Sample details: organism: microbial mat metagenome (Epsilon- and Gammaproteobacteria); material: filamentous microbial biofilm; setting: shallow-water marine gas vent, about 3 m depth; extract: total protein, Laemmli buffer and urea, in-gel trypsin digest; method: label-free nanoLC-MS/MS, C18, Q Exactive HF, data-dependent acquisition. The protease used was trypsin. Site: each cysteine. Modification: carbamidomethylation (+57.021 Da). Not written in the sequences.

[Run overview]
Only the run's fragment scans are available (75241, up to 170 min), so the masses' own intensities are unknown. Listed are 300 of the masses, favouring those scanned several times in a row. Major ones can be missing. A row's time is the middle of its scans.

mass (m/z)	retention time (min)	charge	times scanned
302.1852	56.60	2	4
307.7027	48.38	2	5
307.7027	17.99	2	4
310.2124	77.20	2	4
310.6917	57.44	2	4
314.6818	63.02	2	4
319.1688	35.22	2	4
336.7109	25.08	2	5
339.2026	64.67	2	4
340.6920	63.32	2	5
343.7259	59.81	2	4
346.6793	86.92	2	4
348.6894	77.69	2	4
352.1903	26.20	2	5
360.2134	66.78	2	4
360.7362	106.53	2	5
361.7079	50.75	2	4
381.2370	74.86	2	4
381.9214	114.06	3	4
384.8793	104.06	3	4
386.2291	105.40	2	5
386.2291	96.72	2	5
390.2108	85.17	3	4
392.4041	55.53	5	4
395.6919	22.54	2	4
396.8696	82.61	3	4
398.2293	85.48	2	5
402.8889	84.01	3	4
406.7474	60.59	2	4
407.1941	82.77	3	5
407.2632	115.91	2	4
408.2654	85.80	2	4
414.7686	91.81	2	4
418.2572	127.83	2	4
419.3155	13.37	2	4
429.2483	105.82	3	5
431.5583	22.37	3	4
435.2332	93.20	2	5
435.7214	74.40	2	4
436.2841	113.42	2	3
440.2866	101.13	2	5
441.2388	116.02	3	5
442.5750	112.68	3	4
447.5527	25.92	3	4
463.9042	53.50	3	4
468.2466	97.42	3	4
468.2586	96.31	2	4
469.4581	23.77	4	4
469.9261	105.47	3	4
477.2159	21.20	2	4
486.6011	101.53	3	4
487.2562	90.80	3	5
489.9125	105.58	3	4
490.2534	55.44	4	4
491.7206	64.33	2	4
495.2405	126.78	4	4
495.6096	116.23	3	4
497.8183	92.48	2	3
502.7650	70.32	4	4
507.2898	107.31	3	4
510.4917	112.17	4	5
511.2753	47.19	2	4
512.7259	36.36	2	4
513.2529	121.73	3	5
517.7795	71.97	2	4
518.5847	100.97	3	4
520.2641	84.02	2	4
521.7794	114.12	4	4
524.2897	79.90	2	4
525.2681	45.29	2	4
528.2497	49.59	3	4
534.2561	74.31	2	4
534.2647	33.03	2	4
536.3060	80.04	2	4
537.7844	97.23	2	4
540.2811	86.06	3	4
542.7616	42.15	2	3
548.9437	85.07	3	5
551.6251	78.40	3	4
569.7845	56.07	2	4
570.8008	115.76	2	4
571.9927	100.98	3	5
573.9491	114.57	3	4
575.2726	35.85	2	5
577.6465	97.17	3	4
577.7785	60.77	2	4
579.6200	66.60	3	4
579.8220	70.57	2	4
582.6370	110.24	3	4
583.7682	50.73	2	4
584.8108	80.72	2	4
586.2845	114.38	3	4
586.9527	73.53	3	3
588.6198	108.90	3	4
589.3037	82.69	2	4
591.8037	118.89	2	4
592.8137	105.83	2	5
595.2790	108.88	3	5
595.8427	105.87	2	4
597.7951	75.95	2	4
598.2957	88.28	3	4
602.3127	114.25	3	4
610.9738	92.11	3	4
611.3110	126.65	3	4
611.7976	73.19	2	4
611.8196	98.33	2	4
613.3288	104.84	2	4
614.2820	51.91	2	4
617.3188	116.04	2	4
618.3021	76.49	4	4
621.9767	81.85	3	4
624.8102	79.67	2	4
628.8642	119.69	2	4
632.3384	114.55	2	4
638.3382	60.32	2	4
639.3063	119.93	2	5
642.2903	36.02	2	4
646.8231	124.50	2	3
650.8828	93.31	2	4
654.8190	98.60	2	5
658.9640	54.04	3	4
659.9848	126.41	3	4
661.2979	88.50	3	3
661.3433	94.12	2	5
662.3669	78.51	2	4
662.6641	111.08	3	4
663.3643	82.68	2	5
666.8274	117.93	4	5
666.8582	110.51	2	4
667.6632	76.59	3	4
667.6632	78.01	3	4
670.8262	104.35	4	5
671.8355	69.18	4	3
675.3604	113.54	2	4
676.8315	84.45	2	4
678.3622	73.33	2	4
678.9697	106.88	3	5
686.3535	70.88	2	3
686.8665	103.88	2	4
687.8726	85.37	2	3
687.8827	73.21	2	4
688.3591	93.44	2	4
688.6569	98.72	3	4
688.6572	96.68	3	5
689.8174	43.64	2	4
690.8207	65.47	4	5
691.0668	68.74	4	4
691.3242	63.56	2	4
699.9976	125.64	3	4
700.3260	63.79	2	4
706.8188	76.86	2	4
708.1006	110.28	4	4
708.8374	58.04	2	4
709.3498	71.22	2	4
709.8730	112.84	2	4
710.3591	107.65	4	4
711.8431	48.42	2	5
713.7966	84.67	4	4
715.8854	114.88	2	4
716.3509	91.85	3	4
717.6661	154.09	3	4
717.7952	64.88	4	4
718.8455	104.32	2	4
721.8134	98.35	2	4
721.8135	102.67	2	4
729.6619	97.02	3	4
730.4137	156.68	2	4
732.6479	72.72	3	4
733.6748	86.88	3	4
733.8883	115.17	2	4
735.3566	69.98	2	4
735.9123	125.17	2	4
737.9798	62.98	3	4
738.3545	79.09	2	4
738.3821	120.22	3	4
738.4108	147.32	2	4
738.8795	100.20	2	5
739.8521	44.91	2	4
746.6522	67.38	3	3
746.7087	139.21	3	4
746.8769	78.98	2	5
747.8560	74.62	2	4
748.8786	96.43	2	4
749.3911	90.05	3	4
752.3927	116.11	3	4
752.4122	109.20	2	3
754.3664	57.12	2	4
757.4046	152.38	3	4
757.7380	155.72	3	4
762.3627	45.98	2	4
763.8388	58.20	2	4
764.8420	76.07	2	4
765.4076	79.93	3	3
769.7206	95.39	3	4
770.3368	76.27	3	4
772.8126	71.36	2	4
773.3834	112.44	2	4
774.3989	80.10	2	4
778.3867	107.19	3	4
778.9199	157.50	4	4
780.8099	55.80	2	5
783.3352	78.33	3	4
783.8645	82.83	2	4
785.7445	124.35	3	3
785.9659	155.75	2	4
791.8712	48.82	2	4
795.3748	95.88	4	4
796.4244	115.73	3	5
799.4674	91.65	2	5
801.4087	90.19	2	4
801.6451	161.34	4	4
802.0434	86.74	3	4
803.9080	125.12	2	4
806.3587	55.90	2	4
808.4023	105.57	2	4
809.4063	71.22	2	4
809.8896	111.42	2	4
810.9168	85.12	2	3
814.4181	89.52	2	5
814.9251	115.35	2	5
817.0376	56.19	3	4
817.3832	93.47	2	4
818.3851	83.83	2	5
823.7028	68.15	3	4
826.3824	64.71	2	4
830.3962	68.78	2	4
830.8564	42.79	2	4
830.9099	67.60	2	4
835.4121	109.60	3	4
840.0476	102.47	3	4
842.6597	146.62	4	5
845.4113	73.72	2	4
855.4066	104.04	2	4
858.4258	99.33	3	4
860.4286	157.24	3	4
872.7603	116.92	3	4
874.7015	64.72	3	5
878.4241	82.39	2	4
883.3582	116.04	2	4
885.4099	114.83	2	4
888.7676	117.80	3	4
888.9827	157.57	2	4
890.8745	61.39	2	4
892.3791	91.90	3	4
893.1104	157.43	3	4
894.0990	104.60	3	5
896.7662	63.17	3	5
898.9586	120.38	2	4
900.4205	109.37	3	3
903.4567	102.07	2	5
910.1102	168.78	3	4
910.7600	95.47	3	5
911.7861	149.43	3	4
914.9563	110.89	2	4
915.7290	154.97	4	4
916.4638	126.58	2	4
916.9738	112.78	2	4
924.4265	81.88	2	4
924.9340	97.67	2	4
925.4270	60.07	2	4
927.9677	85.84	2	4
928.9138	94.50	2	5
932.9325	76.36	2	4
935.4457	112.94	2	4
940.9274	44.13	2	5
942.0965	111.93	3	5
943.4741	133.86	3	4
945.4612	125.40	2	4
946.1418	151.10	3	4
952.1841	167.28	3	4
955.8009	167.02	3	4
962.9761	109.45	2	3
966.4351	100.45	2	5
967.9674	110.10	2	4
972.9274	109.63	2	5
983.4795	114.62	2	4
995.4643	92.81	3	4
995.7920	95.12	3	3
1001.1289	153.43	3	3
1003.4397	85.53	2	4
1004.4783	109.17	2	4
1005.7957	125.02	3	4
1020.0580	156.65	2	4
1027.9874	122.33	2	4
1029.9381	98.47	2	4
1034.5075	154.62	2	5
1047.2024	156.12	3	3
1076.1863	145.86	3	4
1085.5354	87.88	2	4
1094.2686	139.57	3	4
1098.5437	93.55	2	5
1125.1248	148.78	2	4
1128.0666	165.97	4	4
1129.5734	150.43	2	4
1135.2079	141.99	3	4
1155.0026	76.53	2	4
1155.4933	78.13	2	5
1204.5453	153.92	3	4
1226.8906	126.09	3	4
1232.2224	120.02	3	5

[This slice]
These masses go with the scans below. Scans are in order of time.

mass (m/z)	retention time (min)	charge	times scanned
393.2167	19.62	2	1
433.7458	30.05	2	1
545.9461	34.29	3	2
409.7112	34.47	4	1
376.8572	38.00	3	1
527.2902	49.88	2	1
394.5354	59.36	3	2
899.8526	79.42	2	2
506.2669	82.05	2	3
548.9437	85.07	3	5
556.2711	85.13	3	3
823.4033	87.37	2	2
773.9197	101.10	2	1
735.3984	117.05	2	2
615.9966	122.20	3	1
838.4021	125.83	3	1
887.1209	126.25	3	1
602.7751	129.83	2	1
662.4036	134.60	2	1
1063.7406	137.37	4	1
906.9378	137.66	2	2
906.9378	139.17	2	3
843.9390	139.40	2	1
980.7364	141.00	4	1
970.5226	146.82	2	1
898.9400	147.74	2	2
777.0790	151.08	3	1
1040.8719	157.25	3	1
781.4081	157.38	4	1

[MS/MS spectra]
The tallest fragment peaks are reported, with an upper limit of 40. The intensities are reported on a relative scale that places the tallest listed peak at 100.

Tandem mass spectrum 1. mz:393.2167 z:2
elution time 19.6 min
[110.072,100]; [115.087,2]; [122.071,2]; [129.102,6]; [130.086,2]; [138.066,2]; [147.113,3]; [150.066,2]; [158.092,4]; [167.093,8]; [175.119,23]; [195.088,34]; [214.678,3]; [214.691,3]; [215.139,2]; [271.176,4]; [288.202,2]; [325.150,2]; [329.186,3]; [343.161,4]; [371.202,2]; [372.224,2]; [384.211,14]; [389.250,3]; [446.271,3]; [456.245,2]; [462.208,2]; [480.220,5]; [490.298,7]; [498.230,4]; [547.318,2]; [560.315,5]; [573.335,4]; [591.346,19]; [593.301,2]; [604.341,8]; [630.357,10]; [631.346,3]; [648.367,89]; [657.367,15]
What it could be: {"HGTTTIR": "99%"}
Fragment matches:
* 110.072 = imm H
* 158.092 = y1-NH3
* 167.093 = a2
* 175.119 = y1
* 195.088 = b2
* 215.139 = internal TI
* 271.176 = y2-NH3
* 288.202 = y2
* 372.224 = y3-NH3
* 384.211 = precursor-H2O++
* 389.250 = y3
* 480.220 = b5-H2O
* 490.298 = y4
* 498.230 = b5
* 573.335 = y5-H2O
* 591.346 = y5
* 593.301 = b6-H2O
* 630.357 = y6-H2O
* 631.346 = y6-NH3
* 648.367 = y6

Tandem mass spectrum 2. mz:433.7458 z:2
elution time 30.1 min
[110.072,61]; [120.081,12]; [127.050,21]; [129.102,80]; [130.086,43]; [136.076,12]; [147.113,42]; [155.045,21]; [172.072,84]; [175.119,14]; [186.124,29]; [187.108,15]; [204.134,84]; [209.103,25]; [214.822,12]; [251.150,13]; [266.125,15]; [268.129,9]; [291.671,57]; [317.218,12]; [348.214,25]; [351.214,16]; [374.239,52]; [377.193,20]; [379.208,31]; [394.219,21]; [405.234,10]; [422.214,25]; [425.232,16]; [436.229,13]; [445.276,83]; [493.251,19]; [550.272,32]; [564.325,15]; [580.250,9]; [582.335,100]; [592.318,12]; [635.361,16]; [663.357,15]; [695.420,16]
What it could be: {"GNIHAGIGK": "99%"}
Fragment matches:
* 110.072 = imm H
* 129.102 = y1-H2O
* 130.086 = y1-NH3
* 147.113 = y1
* 155.045 = b2-NH3
* 172.072 = b2
* 186.124 = y2-H2O
* 187.108 = y2-NH3
* 204.134 = y2
* 209.103 = internal HA
* 251.150 = internal IH
* 266.125 = internal HAG
* 268.129 = b3-NH3
* 291.671 = y6++
* 317.218 = y3
* 348.214 = y7++
* 374.239 = y4
* 379.208 = internal IHAG
* 394.219 = a4
* 405.234 = y8++
* 422.214 = b4
* 425.232 = precursor-NH3++
* 436.229 = internal NIHA
* 445.276 = y5
* 493.251 = b5
* 550.272 = b6
* 582.335 = y6
* 635.361 = a7
* 663.357 = b7
* 695.420 = y7

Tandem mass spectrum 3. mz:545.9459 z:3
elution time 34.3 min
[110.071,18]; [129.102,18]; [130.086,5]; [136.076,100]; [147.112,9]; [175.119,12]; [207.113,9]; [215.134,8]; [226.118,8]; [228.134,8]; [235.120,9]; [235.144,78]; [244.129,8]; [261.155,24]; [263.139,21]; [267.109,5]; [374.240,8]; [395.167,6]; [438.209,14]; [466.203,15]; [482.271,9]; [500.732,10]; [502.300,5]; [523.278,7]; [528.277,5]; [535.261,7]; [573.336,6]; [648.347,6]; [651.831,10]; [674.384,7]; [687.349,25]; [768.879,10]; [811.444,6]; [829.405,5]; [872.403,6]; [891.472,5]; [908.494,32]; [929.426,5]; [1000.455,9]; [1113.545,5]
What it could be: {"VYAGAEHPHTAQINK": "99%"}
Fragment matches:
* 110.071 = imm H
* 129.102 = y1-H2O
* 130.086 = y1-NH3
* 136.076 = imm Y
* 147.112 = y1
* 228.134 = internal IN
* 235.120 = internal HP
* 235.144 = a2
* 244.129 = y2-NH3
* 261.155 = y2
* 263.139 = b2
* 267.109 = internal EH
* 374.240 = y3
* 395.167 = internal GAEH
* 438.209 = internal HTAQ
* 502.300 = y4
* 523.278 = y9++
* 535.261 = internal PHTAQ
* 573.336 = y5
* 648.347 = internal PHTAQI
* 651.831 = y12++
* 674.384 = y6
* 687.349 = y13++
* 768.879 = y14++
* 811.444 = y7
* 891.472 = y8-NH3
* 908.494 = y8

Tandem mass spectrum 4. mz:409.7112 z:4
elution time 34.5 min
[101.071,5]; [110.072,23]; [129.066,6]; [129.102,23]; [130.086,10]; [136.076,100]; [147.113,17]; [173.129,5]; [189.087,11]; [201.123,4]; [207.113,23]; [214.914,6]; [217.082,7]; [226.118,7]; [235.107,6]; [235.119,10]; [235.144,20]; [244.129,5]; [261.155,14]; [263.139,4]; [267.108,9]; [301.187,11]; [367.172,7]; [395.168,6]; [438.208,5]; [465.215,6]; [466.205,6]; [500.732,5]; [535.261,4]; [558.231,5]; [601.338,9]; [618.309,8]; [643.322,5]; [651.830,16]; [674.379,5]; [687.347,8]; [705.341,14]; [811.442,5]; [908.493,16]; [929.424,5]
Same neutral mass as scan 3, in a different charge state and at about the same time. The peaks in common include that scan's b2, y1, y2, y6, y7, y8, y12++ and y13++.
What it could be: {"VYAGAEHPHTAQINK": "99%"}
Fragment matches:
* 101.071 = imm Q
* 110.072 = imm H
* 129.066 = internal AG
* 129.102 = y1-H2O
* 130.086 = y1-NH3
* 136.076 = imm Y
* 147.113 = y1
* 207.113 = internal YA-CO
* 235.107 = internal YA
* 235.119 = internal HP
* 235.144 = a2
* 244.129 = y2-NH3
* 261.155 = y2
* 263.139 = b2
* 267.108 = internal EH
* 395.168 = internal GAEH
* 438.208 = internal HTAQ
* 535.261 = internal PHTAQ
* 643.322 = y12-NH3++
* 651.830 = y12++
* 674.379 = y6
* 687.347 = y13++
* 811.442 = y7
* 908.493 = y8

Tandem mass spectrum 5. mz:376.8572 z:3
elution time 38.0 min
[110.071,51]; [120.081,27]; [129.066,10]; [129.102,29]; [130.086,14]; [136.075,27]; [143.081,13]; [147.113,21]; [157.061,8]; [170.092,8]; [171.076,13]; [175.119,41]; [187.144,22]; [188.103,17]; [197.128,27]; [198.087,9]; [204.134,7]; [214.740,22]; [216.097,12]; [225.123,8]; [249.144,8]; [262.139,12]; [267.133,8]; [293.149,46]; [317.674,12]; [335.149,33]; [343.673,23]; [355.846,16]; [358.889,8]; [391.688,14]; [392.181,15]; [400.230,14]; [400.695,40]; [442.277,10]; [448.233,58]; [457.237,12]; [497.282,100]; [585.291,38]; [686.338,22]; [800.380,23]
What it could be: {"NTINTHICR": "99%"}
Fragment matches:
* 110.071 = imm H
* 175.119 = y1
* 188.103 = a2
* 198.087 = b2-H2O
* 216.097 = b2
* 293.149 = y4++
* 335.149 = y2
* 343.673 = y5++
* 391.688 = y6-H2O++
* 392.181 = y6-NH3++
* 400.695 = y6++
* 448.233 = y3
* 457.237 = y7++
* 585.291 = y4
* 686.338 = y5
* 800.380 = y6

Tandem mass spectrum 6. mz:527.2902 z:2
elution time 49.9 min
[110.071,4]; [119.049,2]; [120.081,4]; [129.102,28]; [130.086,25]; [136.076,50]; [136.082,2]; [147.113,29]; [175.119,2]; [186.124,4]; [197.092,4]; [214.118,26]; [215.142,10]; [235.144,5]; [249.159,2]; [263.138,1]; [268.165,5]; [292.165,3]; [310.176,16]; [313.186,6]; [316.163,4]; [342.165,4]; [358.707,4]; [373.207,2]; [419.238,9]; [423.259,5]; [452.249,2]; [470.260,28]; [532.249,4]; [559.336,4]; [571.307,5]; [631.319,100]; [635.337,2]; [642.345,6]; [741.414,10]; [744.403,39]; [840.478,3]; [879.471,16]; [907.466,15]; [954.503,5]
What it could be: {"VYRPDIYK": "99%"}
Fragment matches:
* 129.102 = y1-H2O
* 130.086 = y1-NH3
* 136.076 = imm Y
* 147.113 = y1
* 235.144 = a2
* 263.138 = b2
* 292.165 = y2-H2O
* 310.176 = y2
* 316.163 = b5++
* 419.238 = b3
* 423.259 = y3
* 532.249 = internal YRPD
* 631.319 = b5
* 635.337 = y5
* 744.403 = b6
* 879.471 = a7
* 907.466 = b7
* 954.503 = y7

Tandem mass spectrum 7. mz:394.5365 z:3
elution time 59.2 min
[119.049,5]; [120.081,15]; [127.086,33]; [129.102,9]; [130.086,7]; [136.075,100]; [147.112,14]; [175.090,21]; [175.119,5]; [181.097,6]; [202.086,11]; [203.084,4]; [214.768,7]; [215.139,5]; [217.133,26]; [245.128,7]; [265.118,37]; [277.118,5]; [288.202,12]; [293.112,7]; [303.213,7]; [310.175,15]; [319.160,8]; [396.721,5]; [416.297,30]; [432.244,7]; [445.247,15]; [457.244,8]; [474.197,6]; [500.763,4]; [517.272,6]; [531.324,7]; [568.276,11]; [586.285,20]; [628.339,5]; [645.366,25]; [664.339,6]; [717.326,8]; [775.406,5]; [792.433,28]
What it could be: {"YEPFNDIRK": "99%"}
Fragment matches:
* 120.081 = imm F
* 129.102 = y1-H2O
* 130.086 = y1-NH3
* 136.075 = imm Y
* 147.112 = y1
* 217.133 = internal PF-CO
* 245.128 = internal PF
* 265.118 = a2
* 293.112 = b2
* 303.213 = y2
* 396.721 = y6++
* 416.297 = y3
* 445.247 = y7++
* 474.197 = internal PFND
* 500.763 = y8-H2O++
* 531.324 = y4
* 628.339 = y5-NH3
* 645.366 = y5
* 775.406 = y6-NH3
* 792.433 = y6

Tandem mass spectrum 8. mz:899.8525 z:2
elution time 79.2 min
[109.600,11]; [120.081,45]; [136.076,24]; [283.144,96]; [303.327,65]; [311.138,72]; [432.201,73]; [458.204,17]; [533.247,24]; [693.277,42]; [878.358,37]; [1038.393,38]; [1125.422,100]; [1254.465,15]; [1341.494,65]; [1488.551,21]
What it could be: {"FYFSESCGQCTPCR": "99%"}
Fragment matches:
* 120.081 = imm F
* 136.076 = imm Y
* 283.144 = a2
* 311.138 = b2
* 432.201 = y3
* 458.204 = b3
* 533.247 = y4
* 693.277 = y5
* 878.358 = y7
* 1038.393 = y8
* 1125.422 = y9
* 1254.465 = y10
* 1341.494 = y11
* 1488.551 = y12

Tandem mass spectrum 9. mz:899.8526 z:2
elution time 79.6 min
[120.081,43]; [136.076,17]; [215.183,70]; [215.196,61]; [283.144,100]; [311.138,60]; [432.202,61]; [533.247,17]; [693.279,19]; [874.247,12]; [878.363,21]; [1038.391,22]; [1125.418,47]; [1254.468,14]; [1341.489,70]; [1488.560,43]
The same precursor as scan 8 and at about the same time. The peaks in common include scan 8's y4, y5, y7, y8, y9, y10, y11 and y12.
What it could be: {"FYFSESCGQCTPCR": "99%"}
Fragment matches:
* 120.081 = imm F
* 136.076 = imm Y
* 283.144 = a2
* 311.138 = b2
* 432.202 = y3
* 533.247 = y4
* 693.279 = y5
* 878.363 = y7
* 1038.391 = y8
* 1125.418 = y9
* 1254.468 = y10
* 1341.489 = y11
* 1488.560 = y12

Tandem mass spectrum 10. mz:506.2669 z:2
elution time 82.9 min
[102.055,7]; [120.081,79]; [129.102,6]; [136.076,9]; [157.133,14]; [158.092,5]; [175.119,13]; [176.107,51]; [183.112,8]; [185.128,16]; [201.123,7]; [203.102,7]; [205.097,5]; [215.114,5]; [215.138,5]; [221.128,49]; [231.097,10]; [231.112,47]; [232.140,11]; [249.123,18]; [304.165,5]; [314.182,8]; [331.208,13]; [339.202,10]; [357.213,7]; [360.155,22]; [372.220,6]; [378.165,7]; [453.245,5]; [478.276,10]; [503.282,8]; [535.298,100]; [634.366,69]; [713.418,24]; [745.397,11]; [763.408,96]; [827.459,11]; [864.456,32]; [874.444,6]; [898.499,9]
What it could be: {"FTEVGFVGR": "99%"}
Fragment matches:
* 102.055 = imm E
* 120.081 = imm F
* 158.092 = y1-NH3
* 175.119 = y1
* 203.102 = internal TE-CO
* 205.097 = internal GF
* 215.114 = y2-NH3
* 221.128 = a2
* 231.097 = internal TE
* 231.112 = b2-H2O
* 232.140 = y2
* 249.123 = b2
* 304.165 = internal VGF
* 314.182 = y3-NH3
* 331.208 = y3
* 360.155 = b3-H2O
* 378.165 = b3
* 478.276 = y4
* 535.298 = y5
* 634.366 = y6
* 745.397 = y7-H2O
* 763.408 = y7
* 864.456 = y8

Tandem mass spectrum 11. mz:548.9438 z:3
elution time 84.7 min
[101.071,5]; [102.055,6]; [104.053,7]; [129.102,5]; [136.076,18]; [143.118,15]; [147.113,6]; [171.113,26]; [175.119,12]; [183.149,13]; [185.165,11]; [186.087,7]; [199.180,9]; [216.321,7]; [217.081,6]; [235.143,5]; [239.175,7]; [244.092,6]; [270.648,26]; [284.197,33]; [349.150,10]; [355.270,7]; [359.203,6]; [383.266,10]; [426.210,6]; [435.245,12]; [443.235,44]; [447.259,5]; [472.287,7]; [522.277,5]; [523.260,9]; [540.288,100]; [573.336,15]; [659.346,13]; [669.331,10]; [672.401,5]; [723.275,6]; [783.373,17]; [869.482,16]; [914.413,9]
What it could be: {"VALVYGQMNEPPGNR": "99%"}
Fragment matches:
* 101.071 = imm Q
* 102.055 = imm E
* 104.053 = imm M
* 136.076 = imm Y
* 143.118 = a2
* 171.113 = b2
* 175.119 = y1
* 186.087 = internal GQ
* 244.092 = internal NE
* 270.648 = y5++
* 284.197 = b3
* 349.150 = internal YGQ
* 355.270 = a4
* 383.266 = b4
* 426.210 = y4-NH3
* 443.235 = y4
* 447.259 = internal ALVY
* 523.260 = y5-NH3
* 540.288 = y5
* 669.331 = y6
* 783.373 = y7
* 914.413 = y8

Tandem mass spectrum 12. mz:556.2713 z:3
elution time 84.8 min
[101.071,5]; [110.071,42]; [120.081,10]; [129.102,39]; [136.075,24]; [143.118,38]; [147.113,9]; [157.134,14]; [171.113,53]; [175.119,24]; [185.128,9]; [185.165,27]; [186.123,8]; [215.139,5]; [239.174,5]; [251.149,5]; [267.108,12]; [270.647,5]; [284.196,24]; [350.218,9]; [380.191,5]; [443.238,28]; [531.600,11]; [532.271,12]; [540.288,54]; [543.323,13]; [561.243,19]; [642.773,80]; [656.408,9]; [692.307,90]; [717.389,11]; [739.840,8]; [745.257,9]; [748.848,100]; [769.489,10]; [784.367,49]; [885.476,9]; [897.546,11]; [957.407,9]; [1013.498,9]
Compared with scan 11, this peptide measures about 21.98 Da heavier. Recurring here: scan 11's b2, b3, y1, y4, y5 and y5++.
What it could be: {"VALVYGQMNEPPGNR plus a sodium ion in place of a proton (+21.982 Da), site not determined": "90%"}
Fragment matches:
* 101.071 = imm Q
* 136.075 = imm Y
* 143.118 = a2
* 157.134 = internal AL-CO
* 171.113 = b2
* 175.119 = y1
* 185.128 = internal AL
* 270.647 = y5++
* 284.196 = b3
* 443.238 = y4
* 540.288 = y5
* 561.243 = y10++
* 642.773 = y11++
* 692.307 = y12++
* 739.840 = y13-H2O++
* 748.848 = y13++
* 784.367 = y14++

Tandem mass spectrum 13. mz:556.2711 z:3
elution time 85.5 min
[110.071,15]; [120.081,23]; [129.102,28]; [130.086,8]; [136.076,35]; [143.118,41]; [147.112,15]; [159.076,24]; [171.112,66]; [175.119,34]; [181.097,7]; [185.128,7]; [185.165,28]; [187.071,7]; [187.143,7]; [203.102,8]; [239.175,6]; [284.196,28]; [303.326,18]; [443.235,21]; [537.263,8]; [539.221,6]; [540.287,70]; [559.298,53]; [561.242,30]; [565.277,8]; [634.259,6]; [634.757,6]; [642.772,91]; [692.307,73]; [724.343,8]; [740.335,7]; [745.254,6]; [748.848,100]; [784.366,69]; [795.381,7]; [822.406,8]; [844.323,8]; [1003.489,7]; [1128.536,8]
The same precursor as scan 12. The peaks in common include scan 12's y1, y4, y5, y10++, y11++, y12++, y13++ and y14++.
What it could be: {"VALVYGQMNEPPGNR and a sodium ion in place of a proton (+21.982 Da), position not fixed by the fragments": "90%"}
Fragment matches:
* 136.076 = imm Y
* 143.118 = a2
* 171.112 = b2
* 175.119 = y1
* 185.128 = internal AL
* 284.196 = b3
* 443.235 = y4
* 540.287 = y5
* 561.242 = y10++
* 634.259 = y11-NH3++
* 634.757 = y11-NH3++ isotope
* 642.772 = y11++
* 692.307 = y12++
* 740.335 = y13-NH3++
* 748.848 = y13++
* 784.366 = y14++

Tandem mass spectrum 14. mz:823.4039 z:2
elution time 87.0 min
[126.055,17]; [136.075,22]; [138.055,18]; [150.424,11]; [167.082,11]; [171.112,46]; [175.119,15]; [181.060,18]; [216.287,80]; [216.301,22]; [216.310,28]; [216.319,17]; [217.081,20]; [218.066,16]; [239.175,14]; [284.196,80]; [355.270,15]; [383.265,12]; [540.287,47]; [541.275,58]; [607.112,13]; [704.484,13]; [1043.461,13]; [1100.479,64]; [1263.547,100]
What it could be: {"VALVYGQMNEPPGN[Deamidated]R": "50%", "VALVYGQMN[Deamidated]EPPGNR": "30%", "VALVYGQ[Deamidated]MNEPPGNR": "15%"}
The doubt is over which residue is modified.
Fragment matches (top candidate):
* 136.075 = imm Y
* 171.112 = b2
* 175.119 = y1
* 284.196 = b3
* 355.270 = a4
* 383.265 = b4
* 541.275 = y5
* 1043.461 = y9
* 1100.479 = y10
* 1263.547 = y11

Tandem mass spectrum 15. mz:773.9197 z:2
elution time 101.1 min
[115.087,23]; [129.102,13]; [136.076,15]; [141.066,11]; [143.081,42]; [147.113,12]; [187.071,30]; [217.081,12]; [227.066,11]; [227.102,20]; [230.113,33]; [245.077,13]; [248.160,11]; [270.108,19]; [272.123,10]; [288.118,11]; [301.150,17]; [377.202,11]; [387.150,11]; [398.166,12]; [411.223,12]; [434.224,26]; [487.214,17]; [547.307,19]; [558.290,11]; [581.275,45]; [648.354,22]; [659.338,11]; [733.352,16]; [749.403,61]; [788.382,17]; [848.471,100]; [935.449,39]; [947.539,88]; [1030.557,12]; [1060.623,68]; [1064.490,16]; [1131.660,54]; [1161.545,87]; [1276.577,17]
What it could be: {"GETQAIVVTTLGTEK": "99%"}
Fragment matches:
* 129.102 = y1-H2O
* 147.113 = y1
* 187.071 = b2
* 230.113 = internal TQ
* 270.108 = b3-H2O
* 288.118 = b3
* 301.150 = internal TQA
* 377.202 = y3
* 398.166 = b4-H2O
* 434.224 = y4
* 487.214 = b5
* 547.307 = y5
* 648.354 = y6
* 749.403 = y7
* 848.471 = y8
* 947.539 = y9
* 1060.623 = y10
* 1131.660 = y11
Likely interfering peptide: AAEDPEFETFYTK, 2+, precursor 774.35. Ions: b2 143.081, y2 248.160, b3 272.123, b4 387.150, y3 411.223, y4 558.290, y5 659.338, y6 788.382, y7 935.449, y8 1064.490, y9 1161.545, y10 1276.577

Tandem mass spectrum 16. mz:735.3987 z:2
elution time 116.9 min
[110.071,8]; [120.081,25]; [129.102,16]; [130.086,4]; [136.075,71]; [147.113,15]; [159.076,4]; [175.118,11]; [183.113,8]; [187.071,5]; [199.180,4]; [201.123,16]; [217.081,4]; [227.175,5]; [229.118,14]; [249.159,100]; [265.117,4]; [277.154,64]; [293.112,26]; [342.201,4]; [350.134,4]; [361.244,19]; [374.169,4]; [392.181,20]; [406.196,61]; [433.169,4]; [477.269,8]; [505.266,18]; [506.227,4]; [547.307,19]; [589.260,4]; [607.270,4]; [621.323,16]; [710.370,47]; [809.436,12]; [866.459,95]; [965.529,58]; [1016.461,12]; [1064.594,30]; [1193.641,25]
What it could be: {"LYEVVGVYGETIK": "99%"}
Fragment matches:
* 129.102 = y1-H2O
* 130.086 = y1-NH3
* 136.075 = imm Y
* 147.113 = y1
* 159.076 = internal GE-CO
* 187.071 = internal GE
* 201.123 = internal EV-CO
* 229.118 = internal EV
* 249.159 = a2
* 265.117 = internal YE-CO
* 277.154 = b2
* 293.112 = internal YE
* 350.134 = internal YGE
* 361.244 = y3
* 374.169 = internal YEV-H2O
* 392.181 = internal YEV
* 406.196 = b3
* 477.269 = a4
* 505.266 = b4
* 547.307 = y5
* 710.370 = y6
* 809.436 = y7
* 866.459 = y8
* 965.529 = y9
* 1064.594 = y10
* 1193.641 = y11

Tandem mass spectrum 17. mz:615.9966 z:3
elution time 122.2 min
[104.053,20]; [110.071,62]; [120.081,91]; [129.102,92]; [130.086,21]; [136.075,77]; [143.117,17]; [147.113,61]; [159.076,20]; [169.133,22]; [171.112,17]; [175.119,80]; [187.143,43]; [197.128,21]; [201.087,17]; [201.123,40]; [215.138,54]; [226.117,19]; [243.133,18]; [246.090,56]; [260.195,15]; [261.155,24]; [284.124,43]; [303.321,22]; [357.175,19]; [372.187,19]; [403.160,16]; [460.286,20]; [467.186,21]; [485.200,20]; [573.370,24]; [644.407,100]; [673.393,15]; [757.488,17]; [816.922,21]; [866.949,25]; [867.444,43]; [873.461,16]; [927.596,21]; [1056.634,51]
What it could be: {"ITGDDCKEGLIAIVSVR": "99%"}
Fragment matches:
* 175.119 = y1
* 187.143 = a2
* 197.128 = b2-H2O
* 215.138 = b2
* 460.286 = y4
* 573.370 = y5
* 644.407 = y6
* 757.488 = y7
* 866.949 = y16++
* 867.444 = y16++ isotope
* 927.596 = y9
* 1056.634 = y10

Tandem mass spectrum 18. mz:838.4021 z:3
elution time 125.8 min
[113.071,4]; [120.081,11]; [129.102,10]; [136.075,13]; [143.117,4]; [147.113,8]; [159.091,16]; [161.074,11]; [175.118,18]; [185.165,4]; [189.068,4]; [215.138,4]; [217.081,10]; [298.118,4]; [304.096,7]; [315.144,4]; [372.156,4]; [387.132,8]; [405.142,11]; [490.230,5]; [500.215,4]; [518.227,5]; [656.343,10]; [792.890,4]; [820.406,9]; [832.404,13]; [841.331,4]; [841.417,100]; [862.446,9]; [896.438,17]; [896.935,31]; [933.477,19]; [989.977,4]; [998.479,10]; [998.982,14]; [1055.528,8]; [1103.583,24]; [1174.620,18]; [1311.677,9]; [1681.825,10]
What it could be: {"GDETLWQPGTDHAGIATQMVVER as its M+2 isotope": "55%", "GDETLWQ[Deamidated]PGTDHAGIATQMVVER as its M+1 isotope": "35%"}
A deamidated peptide is hard to tell from a heavier isotope of the unmodified one.
Fragment matches (top candidate):
* 159.091 = imm W
* 175.118 = y1
* 215.138 = internal TL
* 217.081 = internal TD
* 315.144 = internal WQ
* 656.343 = y12++
* 792.890 = y15++
* 832.404 = y16-H2O++
* 841.417 = y16++
* 862.446 = y7
* 896.438 = y17-H2O++
* 896.935 = y17-NH3++
* 933.477 = y8
* 989.977 = y18-NH3++
* 998.479 = y18++
* 998.982 = y18++ isotope
* 1103.583 = y10
* 1174.620 = y11
* 1311.677 = y12
* 1681.825 = y16

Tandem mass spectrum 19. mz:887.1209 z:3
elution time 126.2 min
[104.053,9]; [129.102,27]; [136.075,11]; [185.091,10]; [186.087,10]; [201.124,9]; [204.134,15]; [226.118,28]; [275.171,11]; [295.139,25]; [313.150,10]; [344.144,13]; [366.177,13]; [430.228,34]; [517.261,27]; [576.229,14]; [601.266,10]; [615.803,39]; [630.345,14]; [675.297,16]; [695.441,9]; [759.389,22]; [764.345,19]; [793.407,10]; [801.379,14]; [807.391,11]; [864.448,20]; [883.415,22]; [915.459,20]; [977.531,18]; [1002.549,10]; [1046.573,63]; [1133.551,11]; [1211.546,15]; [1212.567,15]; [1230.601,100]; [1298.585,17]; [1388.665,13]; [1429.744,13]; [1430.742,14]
What it could be: {"KITVGPVGYMPQSAPSMGVELSPEGK": "90%"}
Fragment matches:
* 104.053 = imm M
* 129.102 = y1-H2O
* 136.075 = imm Y
* 185.091 = internal PS
* 201.124 = internal TV
* 204.134 = y2
* 226.118 = internal PQ
* 295.139 = internal PQS-H2O
* 313.150 = internal PQS
* 430.228 = y4
* 517.261 = y5
* 601.266 = internal PSMGVE
* 615.803 = y12++
* 630.345 = y6
* 695.441 = b7
* 759.389 = y7
* 807.391 = y16++
* 1046.573 = b10
* 1133.551 = y11
* 1230.601 = y12
* 1388.665 = y14
* 1429.744 = b14
* 1430.742 = b14 isotope

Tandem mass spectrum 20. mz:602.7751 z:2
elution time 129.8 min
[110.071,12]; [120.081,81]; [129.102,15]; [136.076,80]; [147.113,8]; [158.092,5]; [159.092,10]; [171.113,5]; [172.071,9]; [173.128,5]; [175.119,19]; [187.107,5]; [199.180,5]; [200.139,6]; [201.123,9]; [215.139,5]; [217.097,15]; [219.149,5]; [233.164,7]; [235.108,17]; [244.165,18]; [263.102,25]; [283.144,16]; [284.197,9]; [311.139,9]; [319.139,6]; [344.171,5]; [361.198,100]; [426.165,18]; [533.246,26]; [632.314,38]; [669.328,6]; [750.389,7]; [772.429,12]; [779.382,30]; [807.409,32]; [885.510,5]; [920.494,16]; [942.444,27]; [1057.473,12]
What it could be: {"FDYFVGDWR": "99%"}
Fragment matches:
* 120.081 = imm F
* 136.076 = imm Y
* 158.092 = y1-NH3
* 159.092 = imm W
* 175.119 = y1
* 235.108 = a2
* 263.102 = b2
* 283.144 = internal YF-CO
* 311.139 = internal YF
* 344.171 = y2-NH3
* 361.198 = y2
* 426.165 = b3
* 533.246 = y4
* 632.314 = y5
* 779.382 = y6
* 942.444 = y7
* 1057.473 = y8

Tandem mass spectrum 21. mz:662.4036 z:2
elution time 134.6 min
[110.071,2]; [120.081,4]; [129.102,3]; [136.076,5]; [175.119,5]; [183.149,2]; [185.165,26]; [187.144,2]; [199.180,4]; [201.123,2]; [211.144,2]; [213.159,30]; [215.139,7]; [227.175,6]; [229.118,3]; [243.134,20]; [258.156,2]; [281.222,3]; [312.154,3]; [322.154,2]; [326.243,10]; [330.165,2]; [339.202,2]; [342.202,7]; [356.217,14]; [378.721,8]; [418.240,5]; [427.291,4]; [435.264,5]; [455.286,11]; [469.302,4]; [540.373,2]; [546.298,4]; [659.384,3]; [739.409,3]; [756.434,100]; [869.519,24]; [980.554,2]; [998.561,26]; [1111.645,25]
What it could be: {"VLLELPLQGVSR": "99%"}
Fragment matches:
* 175.119 = y1
* 183.149 = internal LP-CO
* 185.165 = a2
* 199.180 = internal LL-CO
* 211.144 = internal LP
* 213.159 = b2
* 215.139 = internal LE-CO
* 227.175 = internal LL
* 243.134 = internal LE
* 326.243 = b3
* 339.202 = internal PLQ
* 356.217 = internal LLE
* 378.721 = y7++
* 418.240 = y4
* 427.291 = a4
* 435.264 = y8++
* 455.286 = b4
* 469.302 = internal LLEL
* 546.298 = y5
* 659.384 = y6
* 739.409 = y7-NH3
* 756.434 = y7
* 869.519 = y8
* 980.554 = y9-H2O
* 998.561 = y9
* 1111.645 = y10

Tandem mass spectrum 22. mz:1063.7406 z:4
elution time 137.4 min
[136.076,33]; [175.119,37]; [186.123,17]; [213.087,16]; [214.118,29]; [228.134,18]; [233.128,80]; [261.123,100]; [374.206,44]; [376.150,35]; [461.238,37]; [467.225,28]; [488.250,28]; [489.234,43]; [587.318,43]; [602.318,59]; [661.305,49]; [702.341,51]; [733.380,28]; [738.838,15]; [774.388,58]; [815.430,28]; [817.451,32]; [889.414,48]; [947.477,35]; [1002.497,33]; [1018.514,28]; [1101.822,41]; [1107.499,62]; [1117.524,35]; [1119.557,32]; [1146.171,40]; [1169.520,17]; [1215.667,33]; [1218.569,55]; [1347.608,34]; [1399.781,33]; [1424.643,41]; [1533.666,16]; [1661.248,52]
What it could be: {"LDPYLNVDPGTMSPFEHGEVFVTDDGAETDLDLGHYER as its M+1 isotope": "90%"}
Fragment matches:
* 136.076 = imm Y
* 175.119 = y1
* 186.123 = internal NV-CO
* 213.087 = internal DP
* 214.118 = internal NV
* 228.134 = internal LN
* 233.128 = internal PY-CO
* 261.123 = internal PY
* 374.206 = internal PYL
* 376.150 = internal DPY
* 461.238 = a4
* 467.225 = y3
* 488.250 = internal PYLN
* 489.234 = b4
* 587.318 = internal PYLNV
* 602.318 = b5
* 661.305 = y5
* 702.341 = internal PYLNVD
* 774.388 = y6
* 815.430 = b7
* 889.414 = y7
* 1002.497 = y8
* 1117.524 = y9
* 1146.171 = y31+++
* 1169.520 = y21++
* 1218.569 = y10
* 1347.608 = y11
* 1424.643 = y25++
* 1533.666 = y27++
* 1661.248 = y30++

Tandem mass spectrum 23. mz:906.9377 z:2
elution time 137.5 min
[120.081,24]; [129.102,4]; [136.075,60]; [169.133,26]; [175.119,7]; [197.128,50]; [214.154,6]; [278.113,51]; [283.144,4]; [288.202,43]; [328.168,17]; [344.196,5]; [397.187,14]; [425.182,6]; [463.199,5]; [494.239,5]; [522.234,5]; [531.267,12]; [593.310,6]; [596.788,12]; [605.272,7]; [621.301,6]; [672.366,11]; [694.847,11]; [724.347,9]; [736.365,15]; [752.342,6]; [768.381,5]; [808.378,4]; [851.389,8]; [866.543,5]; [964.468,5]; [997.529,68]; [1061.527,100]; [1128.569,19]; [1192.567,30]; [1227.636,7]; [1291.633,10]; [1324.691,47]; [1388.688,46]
What it could be: {"GGYFPVMPIDSM[Oxidation]VDLR": "99%"}
Fragment matches:
* 120.081 = imm F
* 136.075 = imm Y
* 169.133 = internal PV-CO
* 175.119 = y1
* 197.128 = internal PV
* 278.113 = b3
* 288.202 = y2
* 328.168 = internal PVM
* 344.196 = internal FPV
* 397.187 = a4
* 425.182 = b4
* 494.239 = a5
* 522.234 = b5
* 531.267 = y9++
* 593.310 = a6
* 596.788 = y10++
* 621.301 = b6
* 672.366 = y6-CH4SO
* 694.847 = y12++
* 724.347 = a7
* 736.365 = y6
* 752.342 = b7
* 768.381 = y13++
* 851.389 = y7
* 964.468 = y8
* 997.529 = y9-CH4SO
* 1061.527 = y9
* 1128.569 = y10-CH4SO
* 1192.567 = y10
* 1227.636 = y11-CH4SO
* 1291.633 = y11
* 1324.691 = y12-CH4SO
* 1388.688 = y12

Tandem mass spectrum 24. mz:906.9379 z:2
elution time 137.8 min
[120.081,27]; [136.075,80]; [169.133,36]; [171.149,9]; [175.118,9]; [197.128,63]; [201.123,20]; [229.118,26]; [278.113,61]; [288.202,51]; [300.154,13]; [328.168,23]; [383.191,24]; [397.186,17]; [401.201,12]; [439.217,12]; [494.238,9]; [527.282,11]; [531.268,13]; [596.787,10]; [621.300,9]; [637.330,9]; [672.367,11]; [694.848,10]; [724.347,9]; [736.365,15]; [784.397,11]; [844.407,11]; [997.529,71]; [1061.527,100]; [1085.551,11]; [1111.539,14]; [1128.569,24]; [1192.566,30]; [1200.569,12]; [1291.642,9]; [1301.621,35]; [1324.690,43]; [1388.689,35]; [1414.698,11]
Same precursor as scan 23 and at about the same time. Recurring here: scan 23's y6, y9, y9++, y10, y10++, y11, y12 and y12++.
What it could be: {"GGYFPVMPIDSM[Oxidation]VDLR": "99%"}
Fragment matches:
* 120.081 = imm F
* 136.075 = imm Y
* 169.133 = internal PV-CO
* 175.118 = y1
* 197.128 = internal PV
* 201.123 = internal ID-CO
* 229.118 = internal ID
* 278.113 = b3
* 288.202 = y2
* 328.168 = internal PVM
* 531.268 = y9++
* 596.787 = y10++
* 621.300 = b6
* 672.367 = y6-CH4SO
* 694.848 = y12++
* 736.365 = y6
* 997.529 = y9-CH4SO
* 1061.527 = y9
* 1128.569 = y10-CH4SO
* 1192.566 = y10
* 1291.642 = y11
* 1324.690 = y12-CH4SO
* 1388.689 = y12

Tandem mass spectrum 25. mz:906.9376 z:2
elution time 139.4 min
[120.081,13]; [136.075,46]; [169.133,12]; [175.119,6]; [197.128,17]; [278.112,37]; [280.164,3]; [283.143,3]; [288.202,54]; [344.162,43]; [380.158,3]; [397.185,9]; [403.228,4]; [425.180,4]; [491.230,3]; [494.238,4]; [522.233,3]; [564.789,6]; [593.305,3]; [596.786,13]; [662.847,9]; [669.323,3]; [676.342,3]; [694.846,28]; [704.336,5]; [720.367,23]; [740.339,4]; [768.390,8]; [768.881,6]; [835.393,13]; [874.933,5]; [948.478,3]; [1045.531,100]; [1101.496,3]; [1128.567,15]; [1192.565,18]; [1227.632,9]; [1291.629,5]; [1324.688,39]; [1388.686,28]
The same precursor as scan 23, but 2 min later. A modification may sit on another residue here, which would move the fragments between the two sites. Recurring here: scan 23's b5, y1, y2, y10, y10++, y11, y12 and y12++.
What it could be: {"GGYFPVM[Oxidation]PIDSMVDLR": "99%"}
Fragment matches:
* 120.081 = imm F
* 136.075 = imm Y
* 169.133 = internal PV-CO
* 175.119 = y1
* 197.128 = internal PV
* 278.112 = b3
* 288.202 = y2
* 344.162 = internal PVM[Oxidation]
* 397.185 = a4
* 403.228 = y3
* 425.180 = b4
* 491.230 = internal FPVM[Oxidation]
* 494.238 = a5
* 522.233 = b5
* 564.789 = y10-CH4SO++
* 596.786 = y10++
* 662.847 = y12-CH4SO++
* 669.323 = internal PVM[Oxidation]PID
* 694.846 = y12++
* 704.336 = b7-CH4SO
* 720.367 = y6
* 835.393 = y7
* 874.933 = precursor-CH4SO++
* 948.478 = y8
* 1045.531 = y9
* 1128.567 = y10-CH4SO
* 1192.565 = y10
* 1227.632 = y11-CH4SO
* 1291.629 = y11
* 1324.688 = y12-CH4SO
* 1388.686 = y12

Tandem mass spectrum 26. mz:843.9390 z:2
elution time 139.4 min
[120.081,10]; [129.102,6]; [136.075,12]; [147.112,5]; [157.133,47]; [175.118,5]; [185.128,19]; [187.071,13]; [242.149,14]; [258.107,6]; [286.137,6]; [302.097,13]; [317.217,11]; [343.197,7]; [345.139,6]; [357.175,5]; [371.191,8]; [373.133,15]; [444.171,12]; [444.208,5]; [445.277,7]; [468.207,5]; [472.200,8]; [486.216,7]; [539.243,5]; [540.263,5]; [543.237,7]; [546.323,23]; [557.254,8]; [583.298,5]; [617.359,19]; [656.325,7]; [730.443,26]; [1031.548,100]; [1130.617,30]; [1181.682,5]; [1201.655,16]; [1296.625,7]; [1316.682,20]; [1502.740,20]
What it could be: {"AIGEDAVWDLATQGLK": "99%"}
Fragment matches:
* 129.102 = y1-H2O
* 147.112 = y1
* 157.133 = a2
* 185.128 = b2
* 187.071 = internal GE
* 242.149 = b3
* 286.137 = internal DAV
* 302.097 = internal GED
* 317.217 = y3
* 343.197 = a4
* 371.191 = b4
* 373.133 = internal GEDA
* 445.277 = y4
* 468.207 = b5-H2O
* 486.216 = b5
* 539.243 = b6-H2O
* 546.323 = y5
* 557.254 = b6
* 617.359 = y6
* 656.325 = b7
* 730.443 = y7
* 1031.548 = y9
* 1130.617 = y10
* 1201.655 = y11
* 1316.682 = y12
* 1502.740 = y14

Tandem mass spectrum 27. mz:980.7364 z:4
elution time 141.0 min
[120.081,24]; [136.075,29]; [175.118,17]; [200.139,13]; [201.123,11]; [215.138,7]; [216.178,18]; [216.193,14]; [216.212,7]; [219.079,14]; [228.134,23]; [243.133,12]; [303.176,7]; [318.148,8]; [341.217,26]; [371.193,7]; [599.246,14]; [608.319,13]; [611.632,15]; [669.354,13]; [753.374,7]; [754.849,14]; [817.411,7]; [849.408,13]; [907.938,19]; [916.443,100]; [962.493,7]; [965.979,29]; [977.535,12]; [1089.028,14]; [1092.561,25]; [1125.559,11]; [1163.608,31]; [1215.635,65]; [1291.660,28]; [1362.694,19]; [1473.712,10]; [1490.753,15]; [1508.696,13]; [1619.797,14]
What it could be: {"VTITDTVSGLESGYFVAM[Oxidation]VVPTEGTMPGVLANSHHAGR as its M+3 isotope": "90%"}
Fragment matches:
* 120.081 = imm F
* 136.075 = imm Y
* 175.118 = y1
* 201.123 = b2
* 215.138 = internal TI
* 219.079 = internal AM[Oxidation]
* 243.133 = internal LE
* 303.176 = y3
* 318.148 = internal VAM[Oxidation]
* 341.217 = internal GVLA
* 608.319 = y12++
* 849.408 = y8
* 907.938 = y18-NH3++
* 916.443 = y18++
* 962.493 = y9
* 965.979 = y19++
* 1089.028 = y21++
* 1215.635 = y12

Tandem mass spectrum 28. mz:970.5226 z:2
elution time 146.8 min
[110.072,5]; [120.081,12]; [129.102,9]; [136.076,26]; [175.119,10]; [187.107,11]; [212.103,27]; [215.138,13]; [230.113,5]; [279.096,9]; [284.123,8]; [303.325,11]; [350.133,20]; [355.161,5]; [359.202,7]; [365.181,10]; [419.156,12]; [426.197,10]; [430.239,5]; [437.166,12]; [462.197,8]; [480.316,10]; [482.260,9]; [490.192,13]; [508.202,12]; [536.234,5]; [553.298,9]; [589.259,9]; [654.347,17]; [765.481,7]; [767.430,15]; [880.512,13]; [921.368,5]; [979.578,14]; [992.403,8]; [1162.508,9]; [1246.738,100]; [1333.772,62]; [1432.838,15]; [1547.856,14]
What it could be: {"ASAYDVSPGLVLLTAYATK": "99%"}
Fragment matches:
* 129.102 = y1-H2O
* 136.076 = imm Y
* 187.107 = internal VS
* 212.103 = b3-H2O
* 215.138 = internal LT
* 230.113 = b3
* 279.096 = internal YD
* 350.133 = internal AYD
* 437.166 = internal SAYD
* 480.316 = internal PGLVL
* 482.260 = y4
* 490.192 = b5-H2O
* 508.202 = b5
* 553.298 = y5
* 589.259 = b6-H2O
* 654.347 = y6
* 767.430 = y7
* 880.512 = y8
* 979.578 = y9
* 1246.738 = y12
* 1333.772 = y13
* 1432.838 = y14
* 1547.856 = y15

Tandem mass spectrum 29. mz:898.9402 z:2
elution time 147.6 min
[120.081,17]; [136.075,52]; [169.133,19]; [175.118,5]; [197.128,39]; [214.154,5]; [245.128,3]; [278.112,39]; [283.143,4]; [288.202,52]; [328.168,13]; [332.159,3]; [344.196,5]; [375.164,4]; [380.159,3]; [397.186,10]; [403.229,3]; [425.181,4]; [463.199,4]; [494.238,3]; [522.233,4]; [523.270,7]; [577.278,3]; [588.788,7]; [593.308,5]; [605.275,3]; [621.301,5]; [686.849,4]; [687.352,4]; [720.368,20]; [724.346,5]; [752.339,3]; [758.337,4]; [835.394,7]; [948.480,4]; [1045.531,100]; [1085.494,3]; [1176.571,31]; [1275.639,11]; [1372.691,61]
Against scan 25, the neutral mass is about 15.99 Da lighter. Recurring here: scan 25's b5, y1, y2, y3, y6, y7, y8 and y9. Moved by the same mass, divided by the ion's charge: that scan's y10 to 1176.571, y10++ to 588.788, y11 to 1275.639, y12 to 1372.691, y12++ to 686.849.
What it could be: {"GGYFPVMPIDSMVDLR": "99%"}
Fragment matches:
* 120.081 = imm F
* 136.075 = imm Y
* 169.133 = internal PV-CO
* 175.118 = y1
* 197.128 = internal PV
* 245.128 = internal FP
* 278.112 = b3
* 288.202 = y2
* 328.168 = internal PVM
* 344.196 = internal FPV
* 397.186 = a4
* 403.229 = y3
* 425.181 = b4
* 494.238 = a5
* 522.233 = b5
* 523.270 = y9++
* 588.788 = y10++
* 593.308 = a6
* 621.301 = b6
* 686.849 = y12++
* 687.352 = y12++ isotope
* 720.368 = y6
* 724.346 = a7
* 752.339 = b7
* 835.394 = y7
* 948.480 = y8
* 1045.531 = y9
* 1176.571 = y10
* 1275.639 = y11
* 1372.691 = y12

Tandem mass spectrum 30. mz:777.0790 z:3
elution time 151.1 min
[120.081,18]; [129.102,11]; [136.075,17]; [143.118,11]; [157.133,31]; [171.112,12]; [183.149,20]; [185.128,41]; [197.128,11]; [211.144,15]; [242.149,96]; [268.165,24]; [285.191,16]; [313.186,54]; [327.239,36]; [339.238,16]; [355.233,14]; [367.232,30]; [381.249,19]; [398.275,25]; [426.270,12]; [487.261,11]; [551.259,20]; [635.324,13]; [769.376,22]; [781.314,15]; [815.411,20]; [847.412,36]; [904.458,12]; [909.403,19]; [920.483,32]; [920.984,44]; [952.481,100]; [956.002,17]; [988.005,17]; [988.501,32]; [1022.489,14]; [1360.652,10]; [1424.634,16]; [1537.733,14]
What it could be: {"LAGLAPIGVICEIIKDDGTM[Oxidation]AR": "99%"}
Fragment matches:
* 143.118 = internal GL-CO
* 157.133 = a2
* 171.112 = internal GL
* 183.149 = internal PI-CO
* 185.128 = b2
* 211.144 = internal PI
* 242.149 = b3
* 268.165 = internal PIG
* 313.186 = internal AGLA
* 327.239 = a4
* 355.233 = b4
* 367.232 = internal PIGV
* 398.275 = a5
* 426.270 = b5
* 487.261 = y5-CH4SO
* 551.259 = y5
* 769.376 = y13++
* 781.314 = y7
* 815.411 = y15-CH4SO++
* 847.412 = y15++
* 909.403 = y8
* 920.483 = y17-CH4SO++
* 920.984 = y17-CH4SO++ isotope
* 952.481 = y17++
* 956.002 = y18-CH4SO++
* 988.005 = y18++
* 988.501 = y18++ isotope
* 1022.489 = y9
* 1360.652 = y12-CH4SO
* 1424.634 = y12
* 1537.733 = y13

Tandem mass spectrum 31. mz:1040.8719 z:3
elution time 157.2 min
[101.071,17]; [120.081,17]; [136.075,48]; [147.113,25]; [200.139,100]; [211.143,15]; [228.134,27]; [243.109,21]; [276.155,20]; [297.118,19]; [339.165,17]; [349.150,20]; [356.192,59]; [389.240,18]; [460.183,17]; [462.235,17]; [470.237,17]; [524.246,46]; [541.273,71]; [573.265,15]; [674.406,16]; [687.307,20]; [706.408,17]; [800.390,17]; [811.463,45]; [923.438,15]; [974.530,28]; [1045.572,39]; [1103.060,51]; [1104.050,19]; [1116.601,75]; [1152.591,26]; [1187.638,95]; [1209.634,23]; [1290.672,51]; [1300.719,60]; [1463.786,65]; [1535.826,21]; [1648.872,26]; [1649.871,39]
What it could be: {"NLQNAYLVEANELNAYLAAAYHSVVIEK": "99%"}
Fragment matches:
* 101.071 = imm Q
* 136.075 = imm Y
* 147.113 = y1
* 200.139 = a2
* 228.134 = b2
* 243.109 = internal QN
* 276.155 = y2
* 339.165 = b3-NH3
* 349.150 = internal NAY
* 356.192 = b3
* 389.240 = y3
* 462.235 = internal NAYL
* 470.237 = b4
* 524.246 = b5-NH3
* 541.273 = b5
* 674.406 = y6
* 687.307 = b6-NH3
* 800.390 = b7-NH3
* 811.463 = y7
* 974.530 = y8
* 1045.572 = y9
* 1103.060 = y20++
* 1116.601 = y10
* 1152.591 = y21++
* 1187.638 = y11
* 1290.672 = y23++
* 1300.719 = y12
* 1463.786 = y13
* 1648.872 = y15
* 1649.871 = y15 isotope

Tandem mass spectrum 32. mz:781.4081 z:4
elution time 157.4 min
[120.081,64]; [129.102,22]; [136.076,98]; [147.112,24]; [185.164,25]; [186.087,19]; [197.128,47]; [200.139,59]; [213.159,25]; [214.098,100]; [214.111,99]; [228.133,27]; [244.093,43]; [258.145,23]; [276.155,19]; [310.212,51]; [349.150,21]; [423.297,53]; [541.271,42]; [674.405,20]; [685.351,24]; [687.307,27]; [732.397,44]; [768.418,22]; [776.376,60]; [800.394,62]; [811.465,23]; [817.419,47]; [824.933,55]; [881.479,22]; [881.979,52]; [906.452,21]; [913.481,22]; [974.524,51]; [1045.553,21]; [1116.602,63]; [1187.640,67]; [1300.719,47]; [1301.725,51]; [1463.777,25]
What it could be: {"NLQNAYLVEANELNAYLAAAYHSVVIEK as its M+2 isotope": "99%"}
Fragment matches:
* 129.102 = y1-H2O
* 136.076 = imm Y
* 147.112 = y1
* 185.164 = internal LV-CO
* 186.087 = internal NA
* 200.139 = a2
* 213.159 = internal LV
* 228.133 = b2
* 244.093 = internal NE
* 258.145 = y2-H2O
* 276.155 = y2
* 349.150 = internal NAY
* 541.271 = b5
* 674.405 = y6
* 687.307 = b6-NH3
* 732.397 = y13++
* 800.394 = b7-NH3
* 811.465 = y7
* 817.419 = b7
* 824.933 = y15++
* 881.479 = y16++
* 881.979 = y16++ isotope
* 974.524 = y8
* 1045.553 = y9
* 1116.602 = y10
* 1187.640 = y11
* 1300.719 = y12
* 1301.725 = y12 isotope
* 1463.777 = y13

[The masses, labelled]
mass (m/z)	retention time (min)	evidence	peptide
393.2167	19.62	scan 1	HGTTTIR
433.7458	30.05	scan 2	GNIHAGIGK
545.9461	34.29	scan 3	VYAGAEHPHTAQINK
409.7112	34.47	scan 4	VYAGAEHPHTAQINK
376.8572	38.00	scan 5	NTINTHICR
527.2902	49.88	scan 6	VYRPDIYK
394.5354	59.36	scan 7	YEPFNDIRK
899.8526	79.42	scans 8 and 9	FYFSESCGQCTPCR
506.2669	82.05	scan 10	FTEVGFVGR
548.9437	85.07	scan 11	VALVYGQMNEPPGNR
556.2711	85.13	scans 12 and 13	VALVYGQMNEPPGNR with a sodium ion in place of a proton (+21.982 Da) (unlocalised)
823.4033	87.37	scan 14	VALVYGQMNEPPGN[Deamidated]R (site uncertain)
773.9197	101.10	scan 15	GETQAIVVTTLGTEK
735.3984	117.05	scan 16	LYEVVGVYGETIK
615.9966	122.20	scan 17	ITGDDCKEGLIAIVSVR
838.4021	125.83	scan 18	GDETLWQPGTDHAGIATQMVVER as its M+2 isotope (uncertain)
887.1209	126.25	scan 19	KITVGPVGYMPQSAPSMGVELSPEGK
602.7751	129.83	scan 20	FDYFVGDWR
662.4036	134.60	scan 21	VLLELPLQGVSR
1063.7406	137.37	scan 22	LDPYLNVDPGTMSPFEHGEVFVTDDGAETDLDLGHYER as its M+1 isotope
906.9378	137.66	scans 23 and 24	GGYFPVMPIDSM[Oxidation]VDLR
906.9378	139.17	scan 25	GGYFPVM[Oxidation]PIDSMVDLR
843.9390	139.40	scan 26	AIGEDAVWDLATQGLK
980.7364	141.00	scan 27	VTITDTVSGLESGYFVAM[Oxidation]VVPTEGTMPGVLANSHHAGR as its M+3 isotope
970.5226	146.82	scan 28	ASAYDVSPGLVLLTAYATK
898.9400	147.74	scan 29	GGYFPVMPIDSMVDLR
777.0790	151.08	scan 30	LAGLAPIGVICEIIKDDGTM[Oxidation]AR
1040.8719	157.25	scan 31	NLQNAYLVEANELNAYLAAAYHSVVIEK
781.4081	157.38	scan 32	NLQNAYLVEANELNAYLAAAYHSVVIEK as its M+2 isotope